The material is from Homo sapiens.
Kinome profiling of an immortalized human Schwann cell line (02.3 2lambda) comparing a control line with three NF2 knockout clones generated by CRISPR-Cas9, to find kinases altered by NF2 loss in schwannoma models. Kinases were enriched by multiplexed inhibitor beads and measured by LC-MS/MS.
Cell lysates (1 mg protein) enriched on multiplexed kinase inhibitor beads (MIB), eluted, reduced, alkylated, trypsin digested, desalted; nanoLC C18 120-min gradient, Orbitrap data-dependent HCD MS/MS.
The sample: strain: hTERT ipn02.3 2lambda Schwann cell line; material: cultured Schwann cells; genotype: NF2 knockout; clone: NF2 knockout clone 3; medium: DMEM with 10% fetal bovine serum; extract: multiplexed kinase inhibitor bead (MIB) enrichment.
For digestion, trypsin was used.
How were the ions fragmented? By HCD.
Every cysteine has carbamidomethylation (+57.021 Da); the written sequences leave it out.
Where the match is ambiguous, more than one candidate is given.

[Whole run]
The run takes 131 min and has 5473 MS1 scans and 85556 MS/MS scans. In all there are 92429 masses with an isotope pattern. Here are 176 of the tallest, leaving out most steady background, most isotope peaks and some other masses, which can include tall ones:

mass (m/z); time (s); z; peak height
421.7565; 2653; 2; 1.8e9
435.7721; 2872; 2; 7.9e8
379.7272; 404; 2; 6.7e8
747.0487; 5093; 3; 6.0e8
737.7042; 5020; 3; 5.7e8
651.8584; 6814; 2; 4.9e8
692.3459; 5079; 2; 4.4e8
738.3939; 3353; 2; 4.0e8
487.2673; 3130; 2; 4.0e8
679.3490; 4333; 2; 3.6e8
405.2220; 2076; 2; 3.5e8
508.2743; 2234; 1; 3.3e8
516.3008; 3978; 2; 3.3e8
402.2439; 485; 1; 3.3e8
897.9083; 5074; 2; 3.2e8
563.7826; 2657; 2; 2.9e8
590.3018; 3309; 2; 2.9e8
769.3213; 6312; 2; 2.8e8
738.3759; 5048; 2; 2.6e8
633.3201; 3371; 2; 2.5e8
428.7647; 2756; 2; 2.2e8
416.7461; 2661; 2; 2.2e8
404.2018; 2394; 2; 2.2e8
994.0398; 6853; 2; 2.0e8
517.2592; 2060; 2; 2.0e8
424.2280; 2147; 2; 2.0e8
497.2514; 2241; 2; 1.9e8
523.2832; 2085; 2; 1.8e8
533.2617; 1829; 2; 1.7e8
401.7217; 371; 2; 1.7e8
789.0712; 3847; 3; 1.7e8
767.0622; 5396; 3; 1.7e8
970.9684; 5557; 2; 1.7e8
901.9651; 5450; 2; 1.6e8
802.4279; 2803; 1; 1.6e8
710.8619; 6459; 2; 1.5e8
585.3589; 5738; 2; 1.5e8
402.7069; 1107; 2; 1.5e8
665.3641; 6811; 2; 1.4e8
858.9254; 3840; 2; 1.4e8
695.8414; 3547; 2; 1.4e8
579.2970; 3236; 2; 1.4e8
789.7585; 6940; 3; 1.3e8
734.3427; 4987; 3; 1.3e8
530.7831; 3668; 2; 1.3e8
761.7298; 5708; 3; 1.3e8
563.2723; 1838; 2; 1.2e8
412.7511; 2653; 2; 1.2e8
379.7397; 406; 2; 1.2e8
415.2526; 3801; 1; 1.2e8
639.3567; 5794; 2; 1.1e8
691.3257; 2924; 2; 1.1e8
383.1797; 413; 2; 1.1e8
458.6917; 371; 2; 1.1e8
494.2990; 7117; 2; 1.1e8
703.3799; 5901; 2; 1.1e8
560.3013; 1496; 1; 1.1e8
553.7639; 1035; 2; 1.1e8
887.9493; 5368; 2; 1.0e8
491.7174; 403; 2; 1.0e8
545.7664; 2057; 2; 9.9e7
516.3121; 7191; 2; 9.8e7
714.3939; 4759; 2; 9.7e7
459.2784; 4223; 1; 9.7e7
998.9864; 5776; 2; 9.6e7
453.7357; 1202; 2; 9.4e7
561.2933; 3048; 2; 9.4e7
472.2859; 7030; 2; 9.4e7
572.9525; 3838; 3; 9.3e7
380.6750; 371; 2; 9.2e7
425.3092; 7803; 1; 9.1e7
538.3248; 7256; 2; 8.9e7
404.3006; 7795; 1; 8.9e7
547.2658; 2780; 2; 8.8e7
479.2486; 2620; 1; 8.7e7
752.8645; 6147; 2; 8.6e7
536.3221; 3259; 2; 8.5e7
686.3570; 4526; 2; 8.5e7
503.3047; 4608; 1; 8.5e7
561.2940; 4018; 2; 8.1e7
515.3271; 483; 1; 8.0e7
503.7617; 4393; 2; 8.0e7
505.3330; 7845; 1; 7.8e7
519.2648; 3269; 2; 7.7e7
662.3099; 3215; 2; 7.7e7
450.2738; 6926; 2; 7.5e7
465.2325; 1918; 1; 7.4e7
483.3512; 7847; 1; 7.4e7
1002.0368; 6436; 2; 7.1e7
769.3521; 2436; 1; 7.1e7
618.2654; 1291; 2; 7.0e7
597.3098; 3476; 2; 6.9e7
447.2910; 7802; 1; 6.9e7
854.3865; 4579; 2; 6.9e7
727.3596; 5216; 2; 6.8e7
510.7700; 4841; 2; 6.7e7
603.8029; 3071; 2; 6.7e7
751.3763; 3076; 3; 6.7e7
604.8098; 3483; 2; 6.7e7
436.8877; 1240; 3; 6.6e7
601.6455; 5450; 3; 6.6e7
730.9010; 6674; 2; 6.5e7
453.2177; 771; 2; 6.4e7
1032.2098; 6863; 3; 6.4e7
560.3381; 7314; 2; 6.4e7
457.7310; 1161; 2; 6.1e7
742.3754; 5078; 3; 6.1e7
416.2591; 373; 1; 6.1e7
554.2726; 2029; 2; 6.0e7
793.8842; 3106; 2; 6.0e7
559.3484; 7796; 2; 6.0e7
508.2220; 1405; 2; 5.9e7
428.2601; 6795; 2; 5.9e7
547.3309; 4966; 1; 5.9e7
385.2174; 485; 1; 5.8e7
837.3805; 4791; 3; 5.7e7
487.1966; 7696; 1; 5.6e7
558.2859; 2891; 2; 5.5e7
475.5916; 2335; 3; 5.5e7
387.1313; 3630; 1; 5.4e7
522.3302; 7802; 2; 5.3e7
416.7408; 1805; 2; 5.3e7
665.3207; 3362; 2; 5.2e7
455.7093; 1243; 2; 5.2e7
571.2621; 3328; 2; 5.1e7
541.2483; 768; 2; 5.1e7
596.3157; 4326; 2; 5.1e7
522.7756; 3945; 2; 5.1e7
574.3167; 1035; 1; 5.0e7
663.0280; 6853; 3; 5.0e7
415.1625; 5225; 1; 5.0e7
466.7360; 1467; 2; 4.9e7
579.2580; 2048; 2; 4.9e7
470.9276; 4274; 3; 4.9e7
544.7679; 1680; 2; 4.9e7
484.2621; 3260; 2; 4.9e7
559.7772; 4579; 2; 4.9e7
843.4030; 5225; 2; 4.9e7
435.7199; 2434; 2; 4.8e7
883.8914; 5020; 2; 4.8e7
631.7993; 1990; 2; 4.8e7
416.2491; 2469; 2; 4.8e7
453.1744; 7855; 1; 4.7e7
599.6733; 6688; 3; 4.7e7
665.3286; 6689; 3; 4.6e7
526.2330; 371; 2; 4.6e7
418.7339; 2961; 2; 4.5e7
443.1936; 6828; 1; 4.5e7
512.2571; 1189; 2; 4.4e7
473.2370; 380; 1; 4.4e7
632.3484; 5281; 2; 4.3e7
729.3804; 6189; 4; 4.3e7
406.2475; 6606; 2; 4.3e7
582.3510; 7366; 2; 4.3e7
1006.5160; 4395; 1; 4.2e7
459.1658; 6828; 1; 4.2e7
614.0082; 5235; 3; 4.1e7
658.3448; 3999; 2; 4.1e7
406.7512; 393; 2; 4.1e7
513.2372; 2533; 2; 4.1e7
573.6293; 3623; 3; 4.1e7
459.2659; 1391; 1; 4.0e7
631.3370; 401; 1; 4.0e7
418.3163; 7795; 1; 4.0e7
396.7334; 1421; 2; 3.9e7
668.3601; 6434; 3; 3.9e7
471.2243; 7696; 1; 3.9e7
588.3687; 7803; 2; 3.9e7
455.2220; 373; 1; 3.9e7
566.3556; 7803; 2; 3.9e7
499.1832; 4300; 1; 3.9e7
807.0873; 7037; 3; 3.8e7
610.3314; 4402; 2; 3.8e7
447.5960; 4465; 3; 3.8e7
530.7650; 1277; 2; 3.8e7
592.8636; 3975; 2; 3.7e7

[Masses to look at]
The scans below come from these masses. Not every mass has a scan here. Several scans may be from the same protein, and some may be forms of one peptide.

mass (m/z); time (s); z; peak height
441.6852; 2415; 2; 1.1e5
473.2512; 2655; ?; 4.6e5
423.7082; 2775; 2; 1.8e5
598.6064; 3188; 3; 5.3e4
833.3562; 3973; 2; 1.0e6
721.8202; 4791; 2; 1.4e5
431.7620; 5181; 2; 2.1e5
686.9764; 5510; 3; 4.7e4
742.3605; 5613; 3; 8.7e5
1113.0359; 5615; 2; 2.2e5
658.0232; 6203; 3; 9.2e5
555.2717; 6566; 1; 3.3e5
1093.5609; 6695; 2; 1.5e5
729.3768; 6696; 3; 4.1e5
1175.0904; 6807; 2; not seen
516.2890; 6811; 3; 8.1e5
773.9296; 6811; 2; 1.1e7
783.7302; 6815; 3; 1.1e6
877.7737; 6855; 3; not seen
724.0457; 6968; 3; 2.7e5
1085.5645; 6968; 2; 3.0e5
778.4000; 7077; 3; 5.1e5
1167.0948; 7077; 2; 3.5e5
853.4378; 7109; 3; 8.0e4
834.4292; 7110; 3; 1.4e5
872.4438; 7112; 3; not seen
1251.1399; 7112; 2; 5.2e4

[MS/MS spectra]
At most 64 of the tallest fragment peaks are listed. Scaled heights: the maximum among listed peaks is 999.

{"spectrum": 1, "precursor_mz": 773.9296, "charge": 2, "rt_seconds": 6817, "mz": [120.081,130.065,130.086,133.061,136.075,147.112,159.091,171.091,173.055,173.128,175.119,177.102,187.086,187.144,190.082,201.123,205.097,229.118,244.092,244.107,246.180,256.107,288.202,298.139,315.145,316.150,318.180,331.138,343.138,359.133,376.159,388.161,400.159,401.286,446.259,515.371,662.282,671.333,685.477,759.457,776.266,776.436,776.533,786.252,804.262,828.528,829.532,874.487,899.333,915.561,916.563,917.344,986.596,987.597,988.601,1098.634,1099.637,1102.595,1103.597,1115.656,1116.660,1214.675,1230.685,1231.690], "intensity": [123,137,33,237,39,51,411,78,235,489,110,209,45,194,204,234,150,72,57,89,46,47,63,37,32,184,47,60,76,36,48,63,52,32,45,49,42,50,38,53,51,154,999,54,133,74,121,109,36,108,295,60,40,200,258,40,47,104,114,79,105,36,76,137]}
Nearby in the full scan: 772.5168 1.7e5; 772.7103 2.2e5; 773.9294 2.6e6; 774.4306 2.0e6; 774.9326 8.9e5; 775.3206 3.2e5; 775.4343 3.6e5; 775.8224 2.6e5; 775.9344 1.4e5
Fragment ions:
175.119: y1 +R
288.202: y2 +L
401.286: y3 +L
828.528: y8
915.561: y9 +S
986.596: y10 +A
205.097: b2 +GF
318.180: b3 +L
187.086: b2-H2O
177.102: a2
120.081: F immonium
Sequences that fit:
- GFLDQASGSAVLLLR | 90%
Source protein: Collagen alpha-1(VIII) chain (COL8A1, P27658)

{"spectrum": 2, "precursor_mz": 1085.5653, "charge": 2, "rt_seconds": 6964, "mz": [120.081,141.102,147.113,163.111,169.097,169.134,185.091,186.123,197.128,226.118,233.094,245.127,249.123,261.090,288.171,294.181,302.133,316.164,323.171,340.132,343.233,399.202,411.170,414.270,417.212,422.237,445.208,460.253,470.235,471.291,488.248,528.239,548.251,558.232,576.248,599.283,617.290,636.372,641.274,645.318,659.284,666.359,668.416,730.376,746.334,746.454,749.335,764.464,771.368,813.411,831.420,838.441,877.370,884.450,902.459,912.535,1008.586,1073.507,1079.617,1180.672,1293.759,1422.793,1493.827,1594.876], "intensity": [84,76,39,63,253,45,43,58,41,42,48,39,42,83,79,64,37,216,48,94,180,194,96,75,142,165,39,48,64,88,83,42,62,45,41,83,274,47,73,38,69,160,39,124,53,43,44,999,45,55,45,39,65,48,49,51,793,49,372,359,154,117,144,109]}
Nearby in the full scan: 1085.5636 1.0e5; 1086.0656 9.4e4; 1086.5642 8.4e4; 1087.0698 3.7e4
Fragment ions:
147.113: y1 +K
343.233: y3 +PV
414.270: y4 +A
471.291: y5 +G
764.464: y8 +PPV
1008.586: y10 +PF
1079.617: y11 +A
1180.672: y12 +T
1293.759: y13 +L
1422.793: y14 +E
1493.827: y15 +A
1594.876: y16 +T
261.090: b2 +EM
576.248: b5 +PAF
877.370: b8 +TAE
340.132: b3-H2O
411.170: b4-H2O
558.232: b5-H2O
659.284: b6-H2O
233.094: a2
548.251: a5
141.102: internal PA-CO
169.097: internal PA
169.134: internal PV-CO
197.128: internal PV
226.118: internal GAP
245.127: internal PF
249.123: internal FT
294.181: internal PPV
302.133: internal TAE
316.164: internal PAF
417.212: internal PAFT
422.237: internal PPVGA
488.248: internal PAFTA
617.290: internal PAFTAE
120.081: F immonium
Sequences that fit:
- EMPAFTAELTAPFPPVGAPVK | 99%
Source protein: Collagen alpha-1(VIII) chain (COL8A1, P27658)

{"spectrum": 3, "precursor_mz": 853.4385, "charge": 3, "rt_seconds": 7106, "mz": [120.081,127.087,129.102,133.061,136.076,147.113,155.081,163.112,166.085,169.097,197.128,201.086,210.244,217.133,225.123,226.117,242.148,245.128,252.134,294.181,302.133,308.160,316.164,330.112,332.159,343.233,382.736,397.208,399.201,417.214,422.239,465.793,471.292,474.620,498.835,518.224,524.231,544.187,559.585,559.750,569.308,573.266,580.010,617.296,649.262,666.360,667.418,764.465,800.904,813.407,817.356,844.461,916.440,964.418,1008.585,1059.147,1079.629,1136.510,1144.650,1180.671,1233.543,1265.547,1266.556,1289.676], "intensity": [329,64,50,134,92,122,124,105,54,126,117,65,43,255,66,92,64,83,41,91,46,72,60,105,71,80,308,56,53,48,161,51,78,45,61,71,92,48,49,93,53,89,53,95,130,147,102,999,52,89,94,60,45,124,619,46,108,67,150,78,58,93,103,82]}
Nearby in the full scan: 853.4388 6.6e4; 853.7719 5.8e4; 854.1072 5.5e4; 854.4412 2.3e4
Relative to scan 2, this peptide measures about 388.18 Da heavier. The peaks in common include that scan's y1, y3, y5, y8, y10, y11 and y12. Shifted by that mass: that scan's b2 to 649.262 (b6 here), b5 to 964.418 (b9 here), b8 to 1265.547 (b12 here).
Fragment ions:
147.113: y1 +K
343.233: y3 +PV
471.292: y5 +GA
667.418: y7 +PV
764.465: y8 +P
382.736: y8++
1008.585: y10 +PF
1079.629: y11 +A
1180.671: y12 +T
155.081: b2 +GP
226.117: b3 +A
518.224: b5 +YE
649.262: b6 +M
817.356: b8 +PA
964.418: b9 +F
1136.510: b11 +TA
1265.547: b12 +E
129.102: y1-H2O
127.087: a2
169.097: internal PA
197.128: internal PV
201.086: internal AE
217.133: internal PF-CO
245.128: internal PF
294.181: internal PPV
302.133: internal TAE
316.164: internal PAF
332.159: internal PAY
417.214: internal PAFT
422.239: internal PPVGA
617.296: internal PAFTAE
120.081: F immonium
136.076: Y immonium
1266.556: b12 13C
Sequences that fit:
- GPAYEMPAFTAELTAPFPPVGAPVK | 99%
Source protein: Collagen alpha-1(VIII) chain (COL8A1, P27658)

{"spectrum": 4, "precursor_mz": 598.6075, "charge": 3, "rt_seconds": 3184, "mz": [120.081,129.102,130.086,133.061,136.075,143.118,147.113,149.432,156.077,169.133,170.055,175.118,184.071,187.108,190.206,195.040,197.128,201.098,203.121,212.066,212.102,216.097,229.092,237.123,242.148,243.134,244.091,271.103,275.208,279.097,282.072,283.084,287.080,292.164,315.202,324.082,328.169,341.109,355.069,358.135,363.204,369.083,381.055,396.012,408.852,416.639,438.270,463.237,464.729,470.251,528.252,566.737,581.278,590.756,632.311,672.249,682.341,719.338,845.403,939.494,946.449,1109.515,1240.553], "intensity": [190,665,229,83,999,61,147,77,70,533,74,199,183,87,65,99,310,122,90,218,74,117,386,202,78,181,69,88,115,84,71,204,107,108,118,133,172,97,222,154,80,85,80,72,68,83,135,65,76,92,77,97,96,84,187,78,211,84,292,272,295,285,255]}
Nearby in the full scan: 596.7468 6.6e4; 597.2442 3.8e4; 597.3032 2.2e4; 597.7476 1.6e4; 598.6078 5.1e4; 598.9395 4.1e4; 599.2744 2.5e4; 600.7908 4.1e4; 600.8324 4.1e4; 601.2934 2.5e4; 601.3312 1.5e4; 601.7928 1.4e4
Fragment ions:
147.113: y1 +K
275.208: y2 +K
438.270: y3 +Y
682.341: y5 +DE
845.403: y6 +Y
946.449: y7 +T
1109.515: y8 +Y
1240.553: y9 +M
229.092: b2 +NN
358.135: b3 +E
129.102: y1-H2O
130.086: y1-NH3
212.066: b2-NH3
341.109: b3-NH3
201.098: a2
328.169: internal PVM
136.075: Y immonium
Sequences that fit:
- NNEPVMYTYDEYKK | 99%
Source protein: Collagen alpha-1(VIII) chain (COL8A1, P27658)

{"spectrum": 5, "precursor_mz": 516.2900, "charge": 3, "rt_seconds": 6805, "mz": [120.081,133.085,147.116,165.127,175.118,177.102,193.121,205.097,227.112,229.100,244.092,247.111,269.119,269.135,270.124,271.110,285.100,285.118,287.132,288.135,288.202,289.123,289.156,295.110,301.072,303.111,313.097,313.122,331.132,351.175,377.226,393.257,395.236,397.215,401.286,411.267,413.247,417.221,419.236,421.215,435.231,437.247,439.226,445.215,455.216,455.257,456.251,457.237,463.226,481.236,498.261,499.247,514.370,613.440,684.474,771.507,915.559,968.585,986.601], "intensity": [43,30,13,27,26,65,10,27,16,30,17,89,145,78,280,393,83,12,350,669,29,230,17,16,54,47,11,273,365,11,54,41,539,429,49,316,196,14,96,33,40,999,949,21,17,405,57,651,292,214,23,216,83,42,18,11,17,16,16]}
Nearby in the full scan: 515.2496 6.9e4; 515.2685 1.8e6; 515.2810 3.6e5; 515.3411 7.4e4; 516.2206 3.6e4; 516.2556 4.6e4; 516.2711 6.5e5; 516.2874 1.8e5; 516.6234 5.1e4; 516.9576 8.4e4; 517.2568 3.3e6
Same neutral mass as scan 1, in a different charge state and at about the same time. Shared peaks include scan 1's b2, y1, y2, y3, y9 and y10.
Fragment ions:
175.118: y1 +R
288.202: y2 +L
401.286: y3 +L
514.370: y4 +L
613.440: y5 +V
684.474: y6 +A
771.507: y7 +S
915.559: y9 +SG
986.601: y10 +A
205.097: b2 +GF
968.585: y10-H2O
177.102: a2
120.081: F immonium
Sequences that fit:
- GFLDQASGSAVLLLR | 90%
Source protein: Collagen alpha-1(VIII) chain (COL8A1, P27658)

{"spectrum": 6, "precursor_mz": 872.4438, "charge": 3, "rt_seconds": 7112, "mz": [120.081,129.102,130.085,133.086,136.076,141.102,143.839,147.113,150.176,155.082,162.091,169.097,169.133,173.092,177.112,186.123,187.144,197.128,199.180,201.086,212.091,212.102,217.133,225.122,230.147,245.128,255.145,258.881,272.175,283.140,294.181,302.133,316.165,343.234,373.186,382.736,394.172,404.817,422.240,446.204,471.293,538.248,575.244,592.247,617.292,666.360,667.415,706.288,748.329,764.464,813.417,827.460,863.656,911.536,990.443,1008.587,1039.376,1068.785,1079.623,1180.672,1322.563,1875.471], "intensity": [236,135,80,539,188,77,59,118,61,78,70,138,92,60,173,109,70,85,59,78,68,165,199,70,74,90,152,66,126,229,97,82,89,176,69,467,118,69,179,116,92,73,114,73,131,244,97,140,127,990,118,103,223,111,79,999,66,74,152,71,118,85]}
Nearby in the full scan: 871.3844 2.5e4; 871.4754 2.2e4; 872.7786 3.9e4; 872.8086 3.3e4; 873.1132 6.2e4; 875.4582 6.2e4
Relative to scan 3, this peptide measures about 57.02 Da heavier. The peaks in common include scan 3's y3, y5, y7, y8, y8++, y10, y11 and y12. Moved by the same mass: that scan's b2 to 212.102 (b3 here), b3 to 283.140 (b4 here), b5 to 575.244 (b6 here), b6 to 706.288 (b7 here), b12 to 1322.563 (b13 here).
Fragment ions:
147.113: y1 +K
343.234: y3 +PV
471.293: y5 +GA
667.415: y7 +PV
764.464: y8 +P
382.736: y8++
911.536: y9 +F
1008.587: y10 +P
1079.623: y11 +A
1180.672: y12 +T
212.102: b3 +GGP
283.140: b4 +A
446.204: b5 +Y
575.244: b6 +E
706.288: b7 +M
1322.563: b13
129.102: y1-H2O
130.085: y1-NH3
255.145: a4
141.102: internal PA-CO
155.082: internal GP
169.097: internal PA
169.133: internal PV-CO
173.092: internal TA
197.128: internal PV
201.086: internal AE
217.133: internal PF-CO
245.128: internal PF
294.181: internal PPV
302.133: internal TAE
316.165: internal PAF
422.240: internal PPVGA
592.247: internal PAYEM
617.292: internal PAFTAE
120.081: F immonium
136.076: Y immonium
Sequences that fit:
- GGPAYEMPAFTAELTAPFPPVGAPVK | 99%
Source protein: Collagen alpha-1(VIII) chain (COL8A1, P27658)

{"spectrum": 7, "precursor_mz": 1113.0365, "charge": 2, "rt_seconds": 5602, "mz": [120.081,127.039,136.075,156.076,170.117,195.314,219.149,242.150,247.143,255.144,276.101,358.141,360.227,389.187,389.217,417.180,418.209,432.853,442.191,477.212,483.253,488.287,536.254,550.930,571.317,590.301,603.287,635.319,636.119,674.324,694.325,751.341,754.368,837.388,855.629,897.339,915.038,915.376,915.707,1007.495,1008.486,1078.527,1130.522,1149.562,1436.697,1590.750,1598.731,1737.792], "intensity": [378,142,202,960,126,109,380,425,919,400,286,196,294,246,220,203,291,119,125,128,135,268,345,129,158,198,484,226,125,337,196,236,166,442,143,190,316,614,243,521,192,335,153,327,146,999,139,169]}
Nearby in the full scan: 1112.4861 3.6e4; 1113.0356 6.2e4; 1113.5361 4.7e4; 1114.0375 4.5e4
Fragment ions:
156.076: y1 +H
255.144: y2 +V
418.209: y3 +Y
603.287: y5 +GQ
674.324: y6 +A
837.388: y7 +Y
1007.495: y9 +GL
1078.527: y10 +A
1149.562: y11 +A
1590.750: y15
1737.792: y16 +M[+15.9949]
247.143: b2 +VF
360.227: b3 +L
488.287: b4 +Q
635.319: b5 +M[+15.9949]
1130.522: b10-NH3
219.149: a2
242.150: internal LQ
276.101: internal QM[+15.9949]
389.187: internal LQM[+15.9949]
389.217: internal FLQ
442.191: internal PSEQ
536.254: internal FLQM[+15.9949]
120.081: F immonium
136.075: Y immonium
Sequences that fit:
- VFLQM[+15.9949]PSEQAAGLYAGQYVH | 99%
Source protein: Collagen alpha-1(VIII) chain (COL8A1, P27658)

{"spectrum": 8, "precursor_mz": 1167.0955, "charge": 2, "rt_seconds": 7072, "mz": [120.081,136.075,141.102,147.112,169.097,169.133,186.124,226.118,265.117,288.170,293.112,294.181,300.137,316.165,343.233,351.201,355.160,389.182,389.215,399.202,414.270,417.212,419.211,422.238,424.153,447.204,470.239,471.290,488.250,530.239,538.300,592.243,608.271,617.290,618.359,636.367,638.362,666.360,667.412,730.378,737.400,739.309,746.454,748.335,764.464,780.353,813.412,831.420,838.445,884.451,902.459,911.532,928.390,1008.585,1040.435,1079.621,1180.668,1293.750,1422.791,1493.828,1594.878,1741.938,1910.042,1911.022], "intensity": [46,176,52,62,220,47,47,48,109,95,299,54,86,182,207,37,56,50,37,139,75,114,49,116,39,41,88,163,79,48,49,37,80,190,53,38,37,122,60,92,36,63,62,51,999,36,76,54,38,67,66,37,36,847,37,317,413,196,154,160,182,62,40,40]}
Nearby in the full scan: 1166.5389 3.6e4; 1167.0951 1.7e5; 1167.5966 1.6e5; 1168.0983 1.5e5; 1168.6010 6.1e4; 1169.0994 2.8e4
Relative to scan 2, this peptide measures about 163.06 Da heavier. Recurring here: scan 2's y8, y10, y11, y12, y13, y14, y15 and y16. Shifted by that mass: that scan's b2 to 424.153 (b3 here), b5 to 739.309 (b6 here), b8 to 1040.435 (b9 here).
Fragment ions:
147.112: y1 +K
343.233: y3 +PV
414.270: y4 +A
471.290: y5 +G
667.412: y7 +PV
764.464: y8 +P
911.532: y9 +F
1008.585: y10 +P
1079.621: y11 +A
1180.668: y12 +T
1293.750: y13 +L
1422.791: y14 +E
1493.828: y15 +A
1594.878: y16 +T
1741.938: y17 +F
1910.042: y19 +PA
293.112: b2 +YE
424.153: b3 +M
592.243: b5 +PA
739.309: b6 +F
1040.435: b9 +TAE
265.117: a2
141.102: internal PA-CO
169.097: internal PA
226.118: internal GAP
294.181: internal PPV
300.137: internal MPA
316.165: internal PAF
351.201: internal PPVG
417.212: internal PAFT
422.238: internal PPVGA
447.204: internal MPAF
488.250: internal PAFTA
538.300: internal PFPPV
617.290: internal PAFTAE
120.081: F immonium
136.075: Y immonium
Sequences that fit:
- YEMPAFTAELTAPFPPVGAPVK | 99%
Source protein: Collagen alpha-1(VIII) chain (COL8A1, P27658)

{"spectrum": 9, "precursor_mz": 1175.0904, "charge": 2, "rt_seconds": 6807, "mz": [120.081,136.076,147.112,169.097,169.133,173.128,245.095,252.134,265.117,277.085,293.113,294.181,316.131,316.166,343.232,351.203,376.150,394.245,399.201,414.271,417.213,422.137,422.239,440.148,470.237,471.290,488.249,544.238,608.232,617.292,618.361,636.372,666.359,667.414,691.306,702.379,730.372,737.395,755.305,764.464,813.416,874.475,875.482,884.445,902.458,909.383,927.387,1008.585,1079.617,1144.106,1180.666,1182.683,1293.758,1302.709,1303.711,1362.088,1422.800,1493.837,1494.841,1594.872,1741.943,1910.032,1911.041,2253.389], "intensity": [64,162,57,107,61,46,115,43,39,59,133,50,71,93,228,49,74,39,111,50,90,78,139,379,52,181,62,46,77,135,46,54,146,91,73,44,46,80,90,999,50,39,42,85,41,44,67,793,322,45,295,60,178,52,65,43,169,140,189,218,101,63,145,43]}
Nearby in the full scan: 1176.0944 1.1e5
Compared with scan 8, this peptide measures about 15.99 Da heavier. Recurring here: that scan's y11, y12, y13, y14, y15, y16, y17 and y19. Moved by the same mass: that scan's b3 to 440.148, b5 to 608.232, b6 to 755.305.
Fragment ions:
147.112: y1 +K
343.232: y3 +PV
414.271: y4 +A
471.290: y5 +G
667.414: y7 +PV
764.464: y8 +P
1008.585: y10 +PF
1079.617: y11 +A
1180.666: y12 +T
1293.758: y13 +L
1422.800: y14 +E
1493.837: y15 +A
1594.872: y16 +T
1741.943: y17 +F
1910.032: y19 +PA
293.113: b2 +YE
440.148: b3 +M[+15.9949]
608.232: b5 +PA
755.305: b6 +F
927.387: b8 +TA
376.150: b3-CH4SO
422.137: b3-H2O
544.238: b5-CH4SO
691.306: b6-CH4SO
909.383: b8-H2O
265.117: a2
169.097: internal PA
245.095: internal M[+15.9949]P
277.085: internal EM[+15.9949]
294.181: internal PPV
316.131: internal M[+15.9949]PA
316.166: internal PAF
351.203: internal PPVG
417.213: internal PAFT
422.239: internal PPVGA
488.249: internal PAFTA
617.292: internal PAFTAE
120.081: F immonium
136.076: Y immonium
1494.841: y15 13C
Sequences that fit:
- YEM[+15.9949]PAFTAELTAPFPPVGAPVK | 99%
Source protein: Collagen alpha-1(VIII) chain (COL8A1, P27658)

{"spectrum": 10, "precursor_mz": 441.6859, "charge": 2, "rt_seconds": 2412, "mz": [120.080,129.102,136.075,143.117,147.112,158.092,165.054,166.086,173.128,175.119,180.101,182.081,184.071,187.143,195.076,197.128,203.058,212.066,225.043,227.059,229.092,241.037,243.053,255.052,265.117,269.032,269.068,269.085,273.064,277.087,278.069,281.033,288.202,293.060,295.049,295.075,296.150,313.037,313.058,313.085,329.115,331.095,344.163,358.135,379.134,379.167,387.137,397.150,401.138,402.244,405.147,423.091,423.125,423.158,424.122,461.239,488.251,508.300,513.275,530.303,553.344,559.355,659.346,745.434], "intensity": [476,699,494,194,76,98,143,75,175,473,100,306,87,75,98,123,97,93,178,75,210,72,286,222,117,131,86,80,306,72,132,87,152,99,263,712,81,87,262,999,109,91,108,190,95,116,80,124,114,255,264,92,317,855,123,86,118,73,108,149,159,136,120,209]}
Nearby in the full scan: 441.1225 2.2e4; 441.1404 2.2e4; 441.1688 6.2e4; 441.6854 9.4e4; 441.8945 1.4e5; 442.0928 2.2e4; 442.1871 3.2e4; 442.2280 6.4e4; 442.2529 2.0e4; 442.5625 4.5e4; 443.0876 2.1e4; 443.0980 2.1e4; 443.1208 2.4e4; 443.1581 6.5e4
Fragment ions:
182.081: y1 +Y
329.115: y2 +M[+15.9949]
229.092: b2 +NN
358.135: b3 +E
265.117: y2-CH4SO
461.239: y4-CH4SO
212.066: b2-NH3
136.075: Y immonium
Sequences that fit:
- NNEPVM[+15.9949]Y | 40%
Source protein: Collagen alpha-1(VIII) chain (COL8A1, P27658), if the peptide is right

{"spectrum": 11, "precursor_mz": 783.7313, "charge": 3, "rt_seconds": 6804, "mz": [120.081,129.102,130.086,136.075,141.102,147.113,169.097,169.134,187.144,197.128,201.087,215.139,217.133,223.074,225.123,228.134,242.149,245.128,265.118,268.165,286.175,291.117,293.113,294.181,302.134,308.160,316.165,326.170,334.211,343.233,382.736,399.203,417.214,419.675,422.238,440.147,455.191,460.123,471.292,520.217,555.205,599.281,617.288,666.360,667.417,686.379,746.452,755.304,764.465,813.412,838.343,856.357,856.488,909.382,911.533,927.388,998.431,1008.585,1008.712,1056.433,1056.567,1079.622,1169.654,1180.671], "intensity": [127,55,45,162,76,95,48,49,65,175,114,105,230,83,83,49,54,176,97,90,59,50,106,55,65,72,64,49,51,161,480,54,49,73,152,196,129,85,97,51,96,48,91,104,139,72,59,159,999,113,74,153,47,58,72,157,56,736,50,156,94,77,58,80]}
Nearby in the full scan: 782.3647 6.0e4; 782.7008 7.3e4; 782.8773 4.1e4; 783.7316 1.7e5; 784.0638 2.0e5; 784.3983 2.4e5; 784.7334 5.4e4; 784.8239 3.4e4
Same neutral mass as scan 9, at another charge and at about the same time. Recurring here: that scan's y1, y3, y5, y7, y8, y10, y11 and y12.
Fragment ions:
147.113: y1 +K
343.233: y3 +PV
471.292: y5 +GA
667.417: y7 +PV
334.211: y7++
764.465: y8 +P
382.736: y8++
911.533: y9 +F
1008.585: y10 +P
1079.622: y11 +A
1180.671: y12 +T
293.113: b2 +YE
440.147: b3 +M[+15.9949]
755.304: b6 +PAF
856.357: b7 +T
927.388: b8 +A
1056.433: b9 +E
129.102: y1-H2O
130.086: y1-NH3
838.343: b7-H2O
909.382: b8-H2O
265.118: a2
141.102: internal PA-CO
169.097: internal PA
169.134: internal PV-CO
187.144: internal LT-CO
197.128: internal PV
201.087: internal AE
215.139: internal LT
217.133: internal PF-CO
228.134: internal VGA
245.128: internal PF
268.165: internal APV
286.175: internal LTA
294.181: internal PPV
302.134: internal TAE
316.165: internal PAF
417.214: internal PAFT
422.238: internal PPVGA
617.288: internal PAFTAE
120.081: F immonium
136.075: Y immonium
Sequences that fit:
- YEM[+15.9949]PAFTAELTAPFPPVGAPVK | 99%
Source protein: Collagen alpha-1(VIII) chain (COL8A1, P27658)

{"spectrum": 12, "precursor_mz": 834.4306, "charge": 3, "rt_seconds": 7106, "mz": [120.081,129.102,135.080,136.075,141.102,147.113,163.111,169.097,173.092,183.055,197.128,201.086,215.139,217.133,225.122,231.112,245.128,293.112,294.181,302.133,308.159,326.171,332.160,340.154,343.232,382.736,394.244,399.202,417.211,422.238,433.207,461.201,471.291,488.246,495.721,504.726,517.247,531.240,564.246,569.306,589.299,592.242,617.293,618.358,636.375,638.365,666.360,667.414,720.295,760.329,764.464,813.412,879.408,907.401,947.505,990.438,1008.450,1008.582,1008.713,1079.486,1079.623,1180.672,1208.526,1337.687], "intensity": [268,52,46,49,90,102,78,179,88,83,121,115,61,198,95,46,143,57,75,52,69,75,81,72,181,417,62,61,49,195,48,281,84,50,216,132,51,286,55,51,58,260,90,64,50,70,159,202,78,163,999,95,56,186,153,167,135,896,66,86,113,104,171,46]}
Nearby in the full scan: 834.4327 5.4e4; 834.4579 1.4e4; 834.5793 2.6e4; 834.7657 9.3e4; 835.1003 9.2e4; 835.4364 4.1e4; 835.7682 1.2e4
Compared with scan 3, the neutral mass is about 57.02 Da lighter. The two peak together, so the shorter may have broken off the longer in the ion source. Recurring here: scan 3's y3, y5, y7, y8, y8++, y10, y11 and y12. Moved by the same mass: scan 3's b3 to 169.097 (b2 here), b5 to 461.201 (b4 here), b6 to 592.242 (b5 here), b8 to 760.329 (b7 here), b9 to 907.401 (b8 here).
Fragment ions:
147.113: y1 +K
343.232: y3 +PV
471.291: y5 +GA
667.414: y7 +PV
764.464: y8 +P
382.736: y8++
1008.582: y10 +PF
1079.623: y11 +A
1180.672: y12 +T
169.097: b2 +PA
332.160: b3 +Y
461.201: b4 +E
592.242: b5 +M
760.329: b7 +PA
907.401: b8 +F
1008.450: b9 +T
1079.486: b10 +A
1208.526: b11 +E
129.102: y1-H2O
990.438: b9-H2O
141.102: a2
433.207: a4
564.246: a5
879.408: a8
173.092: internal TA
197.128: internal PV
201.086: internal AE
215.139: internal LT
217.133: internal PF-CO
245.128: internal PF
293.112: internal YE
294.181: internal PPV
302.133: internal TAE
417.211: internal PAFT
422.238: internal PPVGA
488.246: internal PAFTA
617.293: internal PAFTAE
120.081: F immonium
136.075: Y immonium
Sequences that fit:
- PAYEMPAFTAELTAPFPPVGAPVK | 99%
Source protein: Collagen alpha-1(VIII) chain (COL8A1, P27658)

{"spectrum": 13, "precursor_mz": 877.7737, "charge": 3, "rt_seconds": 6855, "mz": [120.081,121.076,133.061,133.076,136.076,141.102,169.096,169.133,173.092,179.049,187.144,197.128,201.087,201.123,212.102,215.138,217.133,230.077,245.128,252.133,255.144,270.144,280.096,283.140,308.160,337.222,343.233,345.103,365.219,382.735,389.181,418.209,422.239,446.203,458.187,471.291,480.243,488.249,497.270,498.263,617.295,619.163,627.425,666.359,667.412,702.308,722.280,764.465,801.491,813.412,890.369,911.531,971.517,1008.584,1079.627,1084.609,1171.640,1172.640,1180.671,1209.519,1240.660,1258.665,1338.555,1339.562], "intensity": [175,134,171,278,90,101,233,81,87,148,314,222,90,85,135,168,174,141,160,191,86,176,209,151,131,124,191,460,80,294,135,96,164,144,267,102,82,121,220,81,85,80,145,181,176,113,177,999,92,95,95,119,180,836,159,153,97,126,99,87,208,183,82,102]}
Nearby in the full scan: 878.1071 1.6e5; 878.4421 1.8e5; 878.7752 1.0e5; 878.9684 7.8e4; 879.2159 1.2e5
Compared with scan 6, this peptide measures about 15.99 Da heavier. The peaks in common include scan 6's y5, y7, y8, y8++, y9, y10, y11 and y12. Shifted by that mass: that scan's b7 to 722.280, b13 to 1338.555.
Fragment ions:
343.233: y3 +PVK
471.291: y5 +GA
667.412: y7 +PV
764.465: y8 +P
382.735: y8++
911.531: y9 +F
1008.584: y10 +P
1079.627: y11 +A
1180.671: y12 +T
212.102: b3 +GGP
283.140: b4 +A
446.203: b5 +Y
722.280: b7 +EM[+15.9949]
890.369: b9 +PA
1209.519: b12 +FTA
1338.555: b13 +E
255.144: a4
418.209: a5
252.133: internal TAP-H2O
270.144: internal TAP
389.181: internal GPAY
422.239: internal PPVGA
488.249: internal PAFTA
617.295: internal PAFTAE
120.081: F immonium
136.076: Y immonium
1339.562: b13 13C
Sequences that fit:
- GGPAYEM[+15.9949]PAFTAELTAPFPPVGAPVK | 99%
Source protein: Collagen alpha-1(VIII) chain (COL8A1, P27658)

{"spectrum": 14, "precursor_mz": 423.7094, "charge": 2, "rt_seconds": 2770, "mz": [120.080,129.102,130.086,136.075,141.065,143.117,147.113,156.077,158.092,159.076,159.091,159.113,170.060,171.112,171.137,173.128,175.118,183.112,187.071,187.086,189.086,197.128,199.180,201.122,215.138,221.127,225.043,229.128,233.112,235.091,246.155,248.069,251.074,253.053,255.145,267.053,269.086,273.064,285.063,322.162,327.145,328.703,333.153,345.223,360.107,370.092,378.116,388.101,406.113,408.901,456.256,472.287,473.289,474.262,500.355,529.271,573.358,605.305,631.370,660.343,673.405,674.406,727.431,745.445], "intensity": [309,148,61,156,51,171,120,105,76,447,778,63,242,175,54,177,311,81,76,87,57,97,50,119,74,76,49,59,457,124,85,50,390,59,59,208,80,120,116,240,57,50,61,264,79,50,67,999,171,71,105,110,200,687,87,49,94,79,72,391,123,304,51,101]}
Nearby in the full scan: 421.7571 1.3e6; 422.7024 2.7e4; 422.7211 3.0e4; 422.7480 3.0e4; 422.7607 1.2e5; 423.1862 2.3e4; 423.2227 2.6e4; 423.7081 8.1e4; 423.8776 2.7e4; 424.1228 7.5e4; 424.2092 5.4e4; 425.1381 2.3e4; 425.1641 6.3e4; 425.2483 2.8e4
Fragment ions:
175.118: y1 +R
246.155: y2 +A
345.223: y3 +V
474.262: y4 +E
660.343: y5 +W
187.071: b2 +DA
158.092: y1-NH3
229.128: y2-NH3
456.256: y4-H2O
322.162: y5-NH3++
159.076: a2
159.091: W immonium
Sequences that fit:
- DAWEVAR | 99%
Source protein: Isoform 2 of Tyrosine-protein kinase Fyn (FYN, P06241-2)

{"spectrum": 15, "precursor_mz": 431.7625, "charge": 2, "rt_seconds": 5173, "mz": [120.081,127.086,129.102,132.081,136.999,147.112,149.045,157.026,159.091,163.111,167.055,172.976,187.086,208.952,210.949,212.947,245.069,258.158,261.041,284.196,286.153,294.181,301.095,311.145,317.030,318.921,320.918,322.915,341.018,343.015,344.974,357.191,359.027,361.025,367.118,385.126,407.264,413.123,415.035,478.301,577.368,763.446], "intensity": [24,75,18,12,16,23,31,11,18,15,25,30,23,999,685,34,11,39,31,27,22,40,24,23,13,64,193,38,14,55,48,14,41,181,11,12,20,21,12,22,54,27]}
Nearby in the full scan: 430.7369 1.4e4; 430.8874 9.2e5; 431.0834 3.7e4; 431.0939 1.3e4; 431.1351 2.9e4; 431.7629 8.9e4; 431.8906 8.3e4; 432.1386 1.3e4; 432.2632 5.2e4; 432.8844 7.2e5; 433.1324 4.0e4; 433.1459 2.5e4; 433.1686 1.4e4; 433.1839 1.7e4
Fragment ions:
147.112: y1 +K
294.181: y2 +F
407.264: y3 +L
478.301: y4 +A
577.368: y5 +V
763.446: y6 +W
286.153: b2 +VW
129.102: y1-H2O
258.158: a2
120.081: F immonium
159.091: W immonium
Sequences that fit:
- VWVALFK | 90%
Source protein: Collagen alpha-1(VIII) chain (COL8A1, P27658)

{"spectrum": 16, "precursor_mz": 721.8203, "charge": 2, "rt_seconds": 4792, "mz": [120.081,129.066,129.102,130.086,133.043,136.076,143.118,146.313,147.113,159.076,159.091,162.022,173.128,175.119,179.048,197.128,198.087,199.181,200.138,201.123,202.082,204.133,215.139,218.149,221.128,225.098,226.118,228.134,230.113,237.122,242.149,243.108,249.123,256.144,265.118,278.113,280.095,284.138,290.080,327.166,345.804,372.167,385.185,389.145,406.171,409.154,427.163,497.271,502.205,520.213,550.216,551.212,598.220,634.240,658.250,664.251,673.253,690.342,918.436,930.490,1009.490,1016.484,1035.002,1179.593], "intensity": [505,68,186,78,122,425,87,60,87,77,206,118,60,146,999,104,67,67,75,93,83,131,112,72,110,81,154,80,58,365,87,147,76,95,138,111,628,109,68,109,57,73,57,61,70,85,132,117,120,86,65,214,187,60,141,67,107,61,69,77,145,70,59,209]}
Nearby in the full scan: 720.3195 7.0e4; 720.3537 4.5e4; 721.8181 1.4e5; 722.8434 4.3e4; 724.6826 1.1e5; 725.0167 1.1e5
Fragment ions:
179.048: y1 +C
280.095: y2 +T
427.163: y3 +F
243.108: b2 +QN
406.171: b3 +Y
520.213: b4 +N
1016.484: b9
409.154: y3-H2O
225.098: b2-H2O
389.145: b3-NH3
502.205: b4-H2O
327.166: internal PQT
497.271: internal PQTGI
120.081: F immonium
133.043: C(cam) immonium
136.076: Y immonium
Sequences that fit:
- QNYNPQTGIFTC | 99%
Source protein: Collagen alpha-1(VIII) chain (COL8A1, P27658)

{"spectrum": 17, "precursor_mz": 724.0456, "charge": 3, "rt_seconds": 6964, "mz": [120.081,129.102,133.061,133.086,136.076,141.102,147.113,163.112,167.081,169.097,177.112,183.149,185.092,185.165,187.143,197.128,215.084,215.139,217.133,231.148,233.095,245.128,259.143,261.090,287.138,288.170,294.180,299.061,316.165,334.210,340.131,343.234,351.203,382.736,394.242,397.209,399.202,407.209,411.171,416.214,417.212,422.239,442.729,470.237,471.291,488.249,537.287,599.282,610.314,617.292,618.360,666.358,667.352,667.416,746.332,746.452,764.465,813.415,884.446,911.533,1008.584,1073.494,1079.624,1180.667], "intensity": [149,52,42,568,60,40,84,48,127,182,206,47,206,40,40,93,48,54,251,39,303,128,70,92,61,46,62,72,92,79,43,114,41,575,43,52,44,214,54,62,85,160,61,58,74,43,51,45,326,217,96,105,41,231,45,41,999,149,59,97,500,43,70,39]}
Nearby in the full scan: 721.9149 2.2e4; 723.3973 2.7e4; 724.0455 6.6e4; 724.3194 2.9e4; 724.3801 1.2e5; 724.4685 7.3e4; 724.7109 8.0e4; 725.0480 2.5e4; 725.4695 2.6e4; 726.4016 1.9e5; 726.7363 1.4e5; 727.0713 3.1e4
Same neutral mass as scan 2, at another charge and at about the same time. The peaks in common include that scan's b2, y1, y3, y5, y8, y10, y11 and y12.
Fragment ions:
147.113: y1 +K
343.234: y3 +PV
471.291: y5 +GA
667.416: y7 +PV
334.210: y7++
764.465: y8 +P
382.736: y8++
911.533: y9 +F
1008.584: y10 +P
1079.624: y11 +A
1180.667: y12 +T
261.090: b2 +EM
129.102: y1-H2O
340.131: b3-H2O
411.171: b4-H2O
1073.494: b10-H2O
233.095: a2
141.102: internal PA-CO
169.097: internal PA
187.143: internal LT-CO
197.128: internal PV
215.139: internal LT
217.133: internal PF-CO
245.128: internal PF
294.180: internal PPV
316.165: internal PAF
351.203: internal PPVG
417.212: internal PAFT
422.239: internal PPVGA
488.249: internal PAFTA
617.292: internal PAFTAE
120.081: F immonium
Sequences that fit:
- EMPAFTAELTAPFPPVGAPVK | 99%
Source protein: Collagen alpha-1(VIII) chain (COL8A1, P27658)

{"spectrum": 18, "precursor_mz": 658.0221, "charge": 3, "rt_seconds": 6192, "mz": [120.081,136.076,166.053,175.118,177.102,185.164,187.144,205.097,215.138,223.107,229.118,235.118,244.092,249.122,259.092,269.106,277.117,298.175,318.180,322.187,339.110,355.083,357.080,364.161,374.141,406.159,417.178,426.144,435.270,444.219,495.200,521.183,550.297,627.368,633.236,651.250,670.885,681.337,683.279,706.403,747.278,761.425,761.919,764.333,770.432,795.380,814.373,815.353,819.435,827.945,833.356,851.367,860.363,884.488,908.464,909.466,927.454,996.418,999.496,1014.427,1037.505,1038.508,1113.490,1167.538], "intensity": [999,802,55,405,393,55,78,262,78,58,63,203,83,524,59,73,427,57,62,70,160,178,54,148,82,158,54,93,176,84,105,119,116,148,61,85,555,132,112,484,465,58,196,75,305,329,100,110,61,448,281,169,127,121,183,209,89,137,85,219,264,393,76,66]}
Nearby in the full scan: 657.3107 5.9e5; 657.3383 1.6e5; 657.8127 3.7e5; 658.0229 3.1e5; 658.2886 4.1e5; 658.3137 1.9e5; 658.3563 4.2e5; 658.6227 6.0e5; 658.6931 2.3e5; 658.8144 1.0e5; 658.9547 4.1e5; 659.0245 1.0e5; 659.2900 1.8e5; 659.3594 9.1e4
Relative to scan 1, the neutral mass is about 425.20 Da heavier. The peaks in common include that scan's b2, b3 and y1.
Fragment ions:
175.118: y1 +R
444.219: y4 +PGD
627.368: y12++
670.885: y13++ +S
706.403: y14++ +A
770.432: y15++ +Q
827.945: y16++ +D
884.488: y17++ +L
205.097: b2 +GF
318.180: b3 +L
761.425: y15-H2O++
761.919: y15-NH3++
819.435: y16-NH3++
177.102: a2
120.081: F immonium
Sequences that fit:
- GFLDQASGSAVLLLRPGDR | 90%
Source protein: Collagen alpha-1(VIII) chain (COL8A1, P27658)

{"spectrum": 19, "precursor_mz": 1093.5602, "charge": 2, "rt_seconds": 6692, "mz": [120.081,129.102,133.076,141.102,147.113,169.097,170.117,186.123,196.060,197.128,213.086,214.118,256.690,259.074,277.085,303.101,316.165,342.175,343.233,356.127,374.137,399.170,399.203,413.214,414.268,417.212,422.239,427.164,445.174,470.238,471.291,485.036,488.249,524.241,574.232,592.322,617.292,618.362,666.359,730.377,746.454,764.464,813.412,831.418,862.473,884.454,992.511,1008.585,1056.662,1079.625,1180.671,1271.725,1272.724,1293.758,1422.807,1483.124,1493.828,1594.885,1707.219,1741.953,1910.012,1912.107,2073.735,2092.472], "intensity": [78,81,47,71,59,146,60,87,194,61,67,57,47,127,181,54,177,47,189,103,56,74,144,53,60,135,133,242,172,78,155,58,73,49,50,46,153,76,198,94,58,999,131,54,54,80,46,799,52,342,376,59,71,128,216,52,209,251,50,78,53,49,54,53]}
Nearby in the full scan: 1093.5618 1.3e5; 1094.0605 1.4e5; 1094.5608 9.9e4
Relative to scan 2, this peptide measures about 15.99 Da heavier. Shared peaks include that scan's y8, y10, y11, y12, y13, y14, y15 and y16. Shifted by that mass: that scan's b2 to 277.085.
Fragment ions:
147.113: y1 +K
343.233: y3 +PV
414.268: y4 +A
471.291: y5 +G
764.464: y8 +PPV
1008.585: y10 +PF
1079.625: y11 +A
1180.671: y12 +T
1293.758: y13 +L
1422.807: y14 +E
1493.828: y15 +A
1594.885: y16 +T
1741.953: y17 +F
277.085: b2 +EM[+15.9949]
374.137: b3 +P
445.174: b4 +A
129.102: y1-H2O
862.473: y17-H2O++
213.086: b2-CH4SO
259.074: b2-H2O
356.127: b3-H2O
427.164: b4-H2O
574.232: b5-H2O
141.102: internal PA-CO
169.097: internal PA
197.128: internal PV
316.165: internal PAF
413.214: internal APFP
417.212: internal PAFT
422.239: internal PPVGA
488.249: internal PAFTA
617.292: internal PAFTAE
120.081: F immonium
Sequences that fit:
- EM[+15.9949]PAFTAELTAPFPPVGAPVK | 99%
Source protein: Collagen alpha-1(VIII) chain (COL8A1, P27658)

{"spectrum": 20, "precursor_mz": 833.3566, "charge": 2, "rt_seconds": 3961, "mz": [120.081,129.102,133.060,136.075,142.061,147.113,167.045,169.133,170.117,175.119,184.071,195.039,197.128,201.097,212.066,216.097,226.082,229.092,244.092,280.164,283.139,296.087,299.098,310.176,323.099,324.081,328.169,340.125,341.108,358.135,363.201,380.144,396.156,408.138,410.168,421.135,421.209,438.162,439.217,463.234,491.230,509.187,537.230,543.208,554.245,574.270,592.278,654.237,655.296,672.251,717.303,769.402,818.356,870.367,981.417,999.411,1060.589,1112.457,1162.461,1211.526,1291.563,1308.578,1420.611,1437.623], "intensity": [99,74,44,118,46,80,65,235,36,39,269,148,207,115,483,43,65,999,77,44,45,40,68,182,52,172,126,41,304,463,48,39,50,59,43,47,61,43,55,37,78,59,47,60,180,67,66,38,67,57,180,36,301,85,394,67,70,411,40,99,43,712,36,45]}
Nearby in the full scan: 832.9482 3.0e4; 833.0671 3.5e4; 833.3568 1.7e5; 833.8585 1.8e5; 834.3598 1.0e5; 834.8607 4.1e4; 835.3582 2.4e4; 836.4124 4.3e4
Against scan 4, this peptide measures about 128.10 Da lighter. Shared peaks include scan 4's b2, b3 and y1. Moved by the same mass: scan 4's y3 to 310.176 (y2 here), y5 to 554.245 (y4 here), y6 to 717.303 (y5 here), y7 to 818.356 (y6 here), y8 to 981.417 (y7 here).
Fragment ions:
147.113: y1 +K
310.176: y2 +Y
439.217: y3 +E
554.245: y4 +D
717.303: y5 +Y
818.356: y6 +T
981.417: y7 +Y
1211.526: y9 +VM
1308.578: y10 +P
1437.623: y11 +E
229.092: b2 +NN
358.135: b3 +E
129.102: y1-H2O
421.209: y3-H2O
1291.563: y10-NH3
212.066: b2-NH3
340.125: b3-H2O
341.108: b3-NH3
438.162: b4-NH3
537.230: b5-NH3
201.097: a2
169.133: internal PV-CO
197.128: internal PV
216.097: internal NE-CO
226.082: internal NE-H2O
244.092: internal NE
328.169: internal PVM
380.144: internal TYD
396.156: internal MYT
408.138: internal YDE
491.230: internal PVMY
509.187: internal TYDE
543.208: internal YTYD
592.278: internal PVMYT
136.075: Y immonium
Sequences that fit:
- NNEPVMYTYDEYK | 99%
Source protein: Collagen alpha-1(VIII) chain (COL8A1, P27658)

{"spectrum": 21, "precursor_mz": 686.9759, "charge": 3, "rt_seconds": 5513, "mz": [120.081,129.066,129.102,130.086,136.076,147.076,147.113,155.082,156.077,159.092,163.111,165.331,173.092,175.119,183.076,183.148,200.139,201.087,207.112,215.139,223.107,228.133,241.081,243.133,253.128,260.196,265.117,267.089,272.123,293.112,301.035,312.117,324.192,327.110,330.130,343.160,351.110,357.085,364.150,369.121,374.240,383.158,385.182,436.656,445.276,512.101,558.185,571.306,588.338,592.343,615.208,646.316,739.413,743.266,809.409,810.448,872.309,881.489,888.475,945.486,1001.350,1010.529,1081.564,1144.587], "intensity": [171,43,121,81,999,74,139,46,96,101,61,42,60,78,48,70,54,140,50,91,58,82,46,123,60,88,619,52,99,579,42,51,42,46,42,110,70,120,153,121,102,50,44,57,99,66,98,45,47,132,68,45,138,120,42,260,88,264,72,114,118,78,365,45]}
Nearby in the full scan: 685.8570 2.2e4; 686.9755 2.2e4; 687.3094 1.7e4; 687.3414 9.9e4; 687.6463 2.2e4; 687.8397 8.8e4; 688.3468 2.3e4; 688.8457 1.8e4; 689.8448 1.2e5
Fragment ions:
147.113: y1 +K
260.196: y2 +L
588.338: y5 +QAE
945.486: y8 +EEV
558.185: b5
615.208: b6 +G
743.266: b7 +Q
872.309: b8 +E
1001.350: b9 +E
129.102: y1-H2O
130.086: y1-NH3
571.306: y5-NH3
Sequences that fit:
- M[+15.9949]SPD[-18.0106]EGQEELEEVQAELK | 15%
- M[+15.9949]S[-18.0106]PDEGQEELEEVQAELK | 15%
- M[+15.9949]SPDE[-18.0106]GQEELEEVQAELK | 5%
The doubt is over which residue is modified.
Source protein: Putative divalent cation/proton antiporter TMEM165 (TMEM165, Q9HC07), if the peptide is right

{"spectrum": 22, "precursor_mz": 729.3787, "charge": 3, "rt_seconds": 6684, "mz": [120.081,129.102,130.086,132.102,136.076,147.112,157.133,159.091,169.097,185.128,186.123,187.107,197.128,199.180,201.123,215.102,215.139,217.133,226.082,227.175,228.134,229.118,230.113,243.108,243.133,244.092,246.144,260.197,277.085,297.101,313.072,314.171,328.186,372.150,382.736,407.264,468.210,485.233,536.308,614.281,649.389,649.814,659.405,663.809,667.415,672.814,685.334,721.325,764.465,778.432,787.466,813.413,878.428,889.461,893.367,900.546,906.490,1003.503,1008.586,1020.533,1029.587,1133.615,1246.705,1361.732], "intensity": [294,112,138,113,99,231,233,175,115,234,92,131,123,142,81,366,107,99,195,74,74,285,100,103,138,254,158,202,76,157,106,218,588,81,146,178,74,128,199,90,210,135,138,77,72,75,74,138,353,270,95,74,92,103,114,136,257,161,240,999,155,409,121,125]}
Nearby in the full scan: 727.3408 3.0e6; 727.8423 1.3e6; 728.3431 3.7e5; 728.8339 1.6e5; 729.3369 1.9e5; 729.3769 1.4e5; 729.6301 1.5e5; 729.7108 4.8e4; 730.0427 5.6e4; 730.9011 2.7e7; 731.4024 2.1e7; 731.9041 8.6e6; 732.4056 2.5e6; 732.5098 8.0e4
The same neutral mass as scan 19, in a different charge state and at about the same time. Shared peaks include that scan's b2, y1, y8 and y10.
Fragment ions:
147.112: y1 +K
667.415: y7
764.465: y8 +P
382.736: y8++
1008.586: y10 +PF
277.085: b2 +EM[+15.9949]
893.367: b8
129.102: y1-H2O
130.086: y1-NH3
1020.533: y20-NH3++
228.134: internal VGA
314.171: internal AEL
120.081: F immonium
Sequences that fit:
- EM[+15.9949]PAFTAELTAPFPPVGAPVK | 85%
Source protein: Collagen alpha-1(VIII) chain (COL8A1, P27658)

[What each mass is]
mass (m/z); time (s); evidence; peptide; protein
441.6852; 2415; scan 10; NNEPVM[+15.9949]Y (only a guess); COL8A1, if the peptide is right
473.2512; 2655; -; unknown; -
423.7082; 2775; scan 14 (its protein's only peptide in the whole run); DAWEVAR; FYN (rests on one peptide)
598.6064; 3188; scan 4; NNEPVMYTYDEYKK; COL8A1
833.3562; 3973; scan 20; NNEPVMYTYDEYK; COL8A1
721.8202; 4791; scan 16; QNYNPQTGIFTC; COL8A1
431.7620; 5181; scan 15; VWVALFK; COL8A1
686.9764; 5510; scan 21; M[+15.9949]SPD[-18.0106]EGQEELEEVQAELK (only a guess); TMEM165, if the peptide is right
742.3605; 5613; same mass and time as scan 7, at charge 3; VFLQM[+15.9949]PSEQAAGLYAGQYVH; COL8A1
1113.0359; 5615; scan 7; VFLQM[+15.9949]PSEQAAGLYAGQYVH; COL8A1
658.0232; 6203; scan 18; GFLDQASGSAVLLLRPGDR; COL8A1
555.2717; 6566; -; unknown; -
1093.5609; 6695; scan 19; EM[+15.9949]PAFTAELTAPFPPVGAPVK; COL8A1
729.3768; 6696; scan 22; EM[+15.9949]PAFTAELTAPFPPVGAPVK; COL8A1
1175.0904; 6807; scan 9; YEM[+15.9949]PAFTAELTAPFPPVGAPVK; COL8A1
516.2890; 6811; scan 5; GFLDQASGSAVLLLR; COL8A1
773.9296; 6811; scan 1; GFLDQASGSAVLLLR; COL8A1
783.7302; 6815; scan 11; YEM[+15.9949]PAFTAELTAPFPPVGAPVK; COL8A1
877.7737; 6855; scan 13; GGPAYEM[+15.9949]PAFTAELTAPFPPVGAPVK; COL8A1
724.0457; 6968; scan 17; EMPAFTAELTAPFPPVGAPVK; COL8A1
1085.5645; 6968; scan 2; EMPAFTAELTAPFPPVGAPVK; COL8A1
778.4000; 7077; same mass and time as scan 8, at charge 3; YEMPAFTAELTAPFPPVGAPVK; COL8A1
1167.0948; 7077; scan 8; YEMPAFTAELTAPFPPVGAPVK; COL8A1
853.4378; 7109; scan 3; GPAYEMPAFTAELTAPFPPVGAPVK; COL8A1
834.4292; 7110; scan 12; PAYEMPAFTAELTAPFPPVGAPVK; COL8A1
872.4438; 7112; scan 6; GGPAYEMPAFTAELTAPFPPVGAPVK; COL8A1
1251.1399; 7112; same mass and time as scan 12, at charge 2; PAYEMPAFTAELTAPFPPVGAPVK; COL8A1

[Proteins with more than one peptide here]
- Scans 1, 2, 3, 4, 5, 6, 7, 8, 9, 11, 12, 13, 15, 16, 17, 18, 19, 20 and 22: 12 peptides of Collagen alpha-1(VIII) chain (COL8A1, P27658). These scans cover residues 609-634, 644-655 and 674-733 of its 744 residues. Scan 10 may belong here too.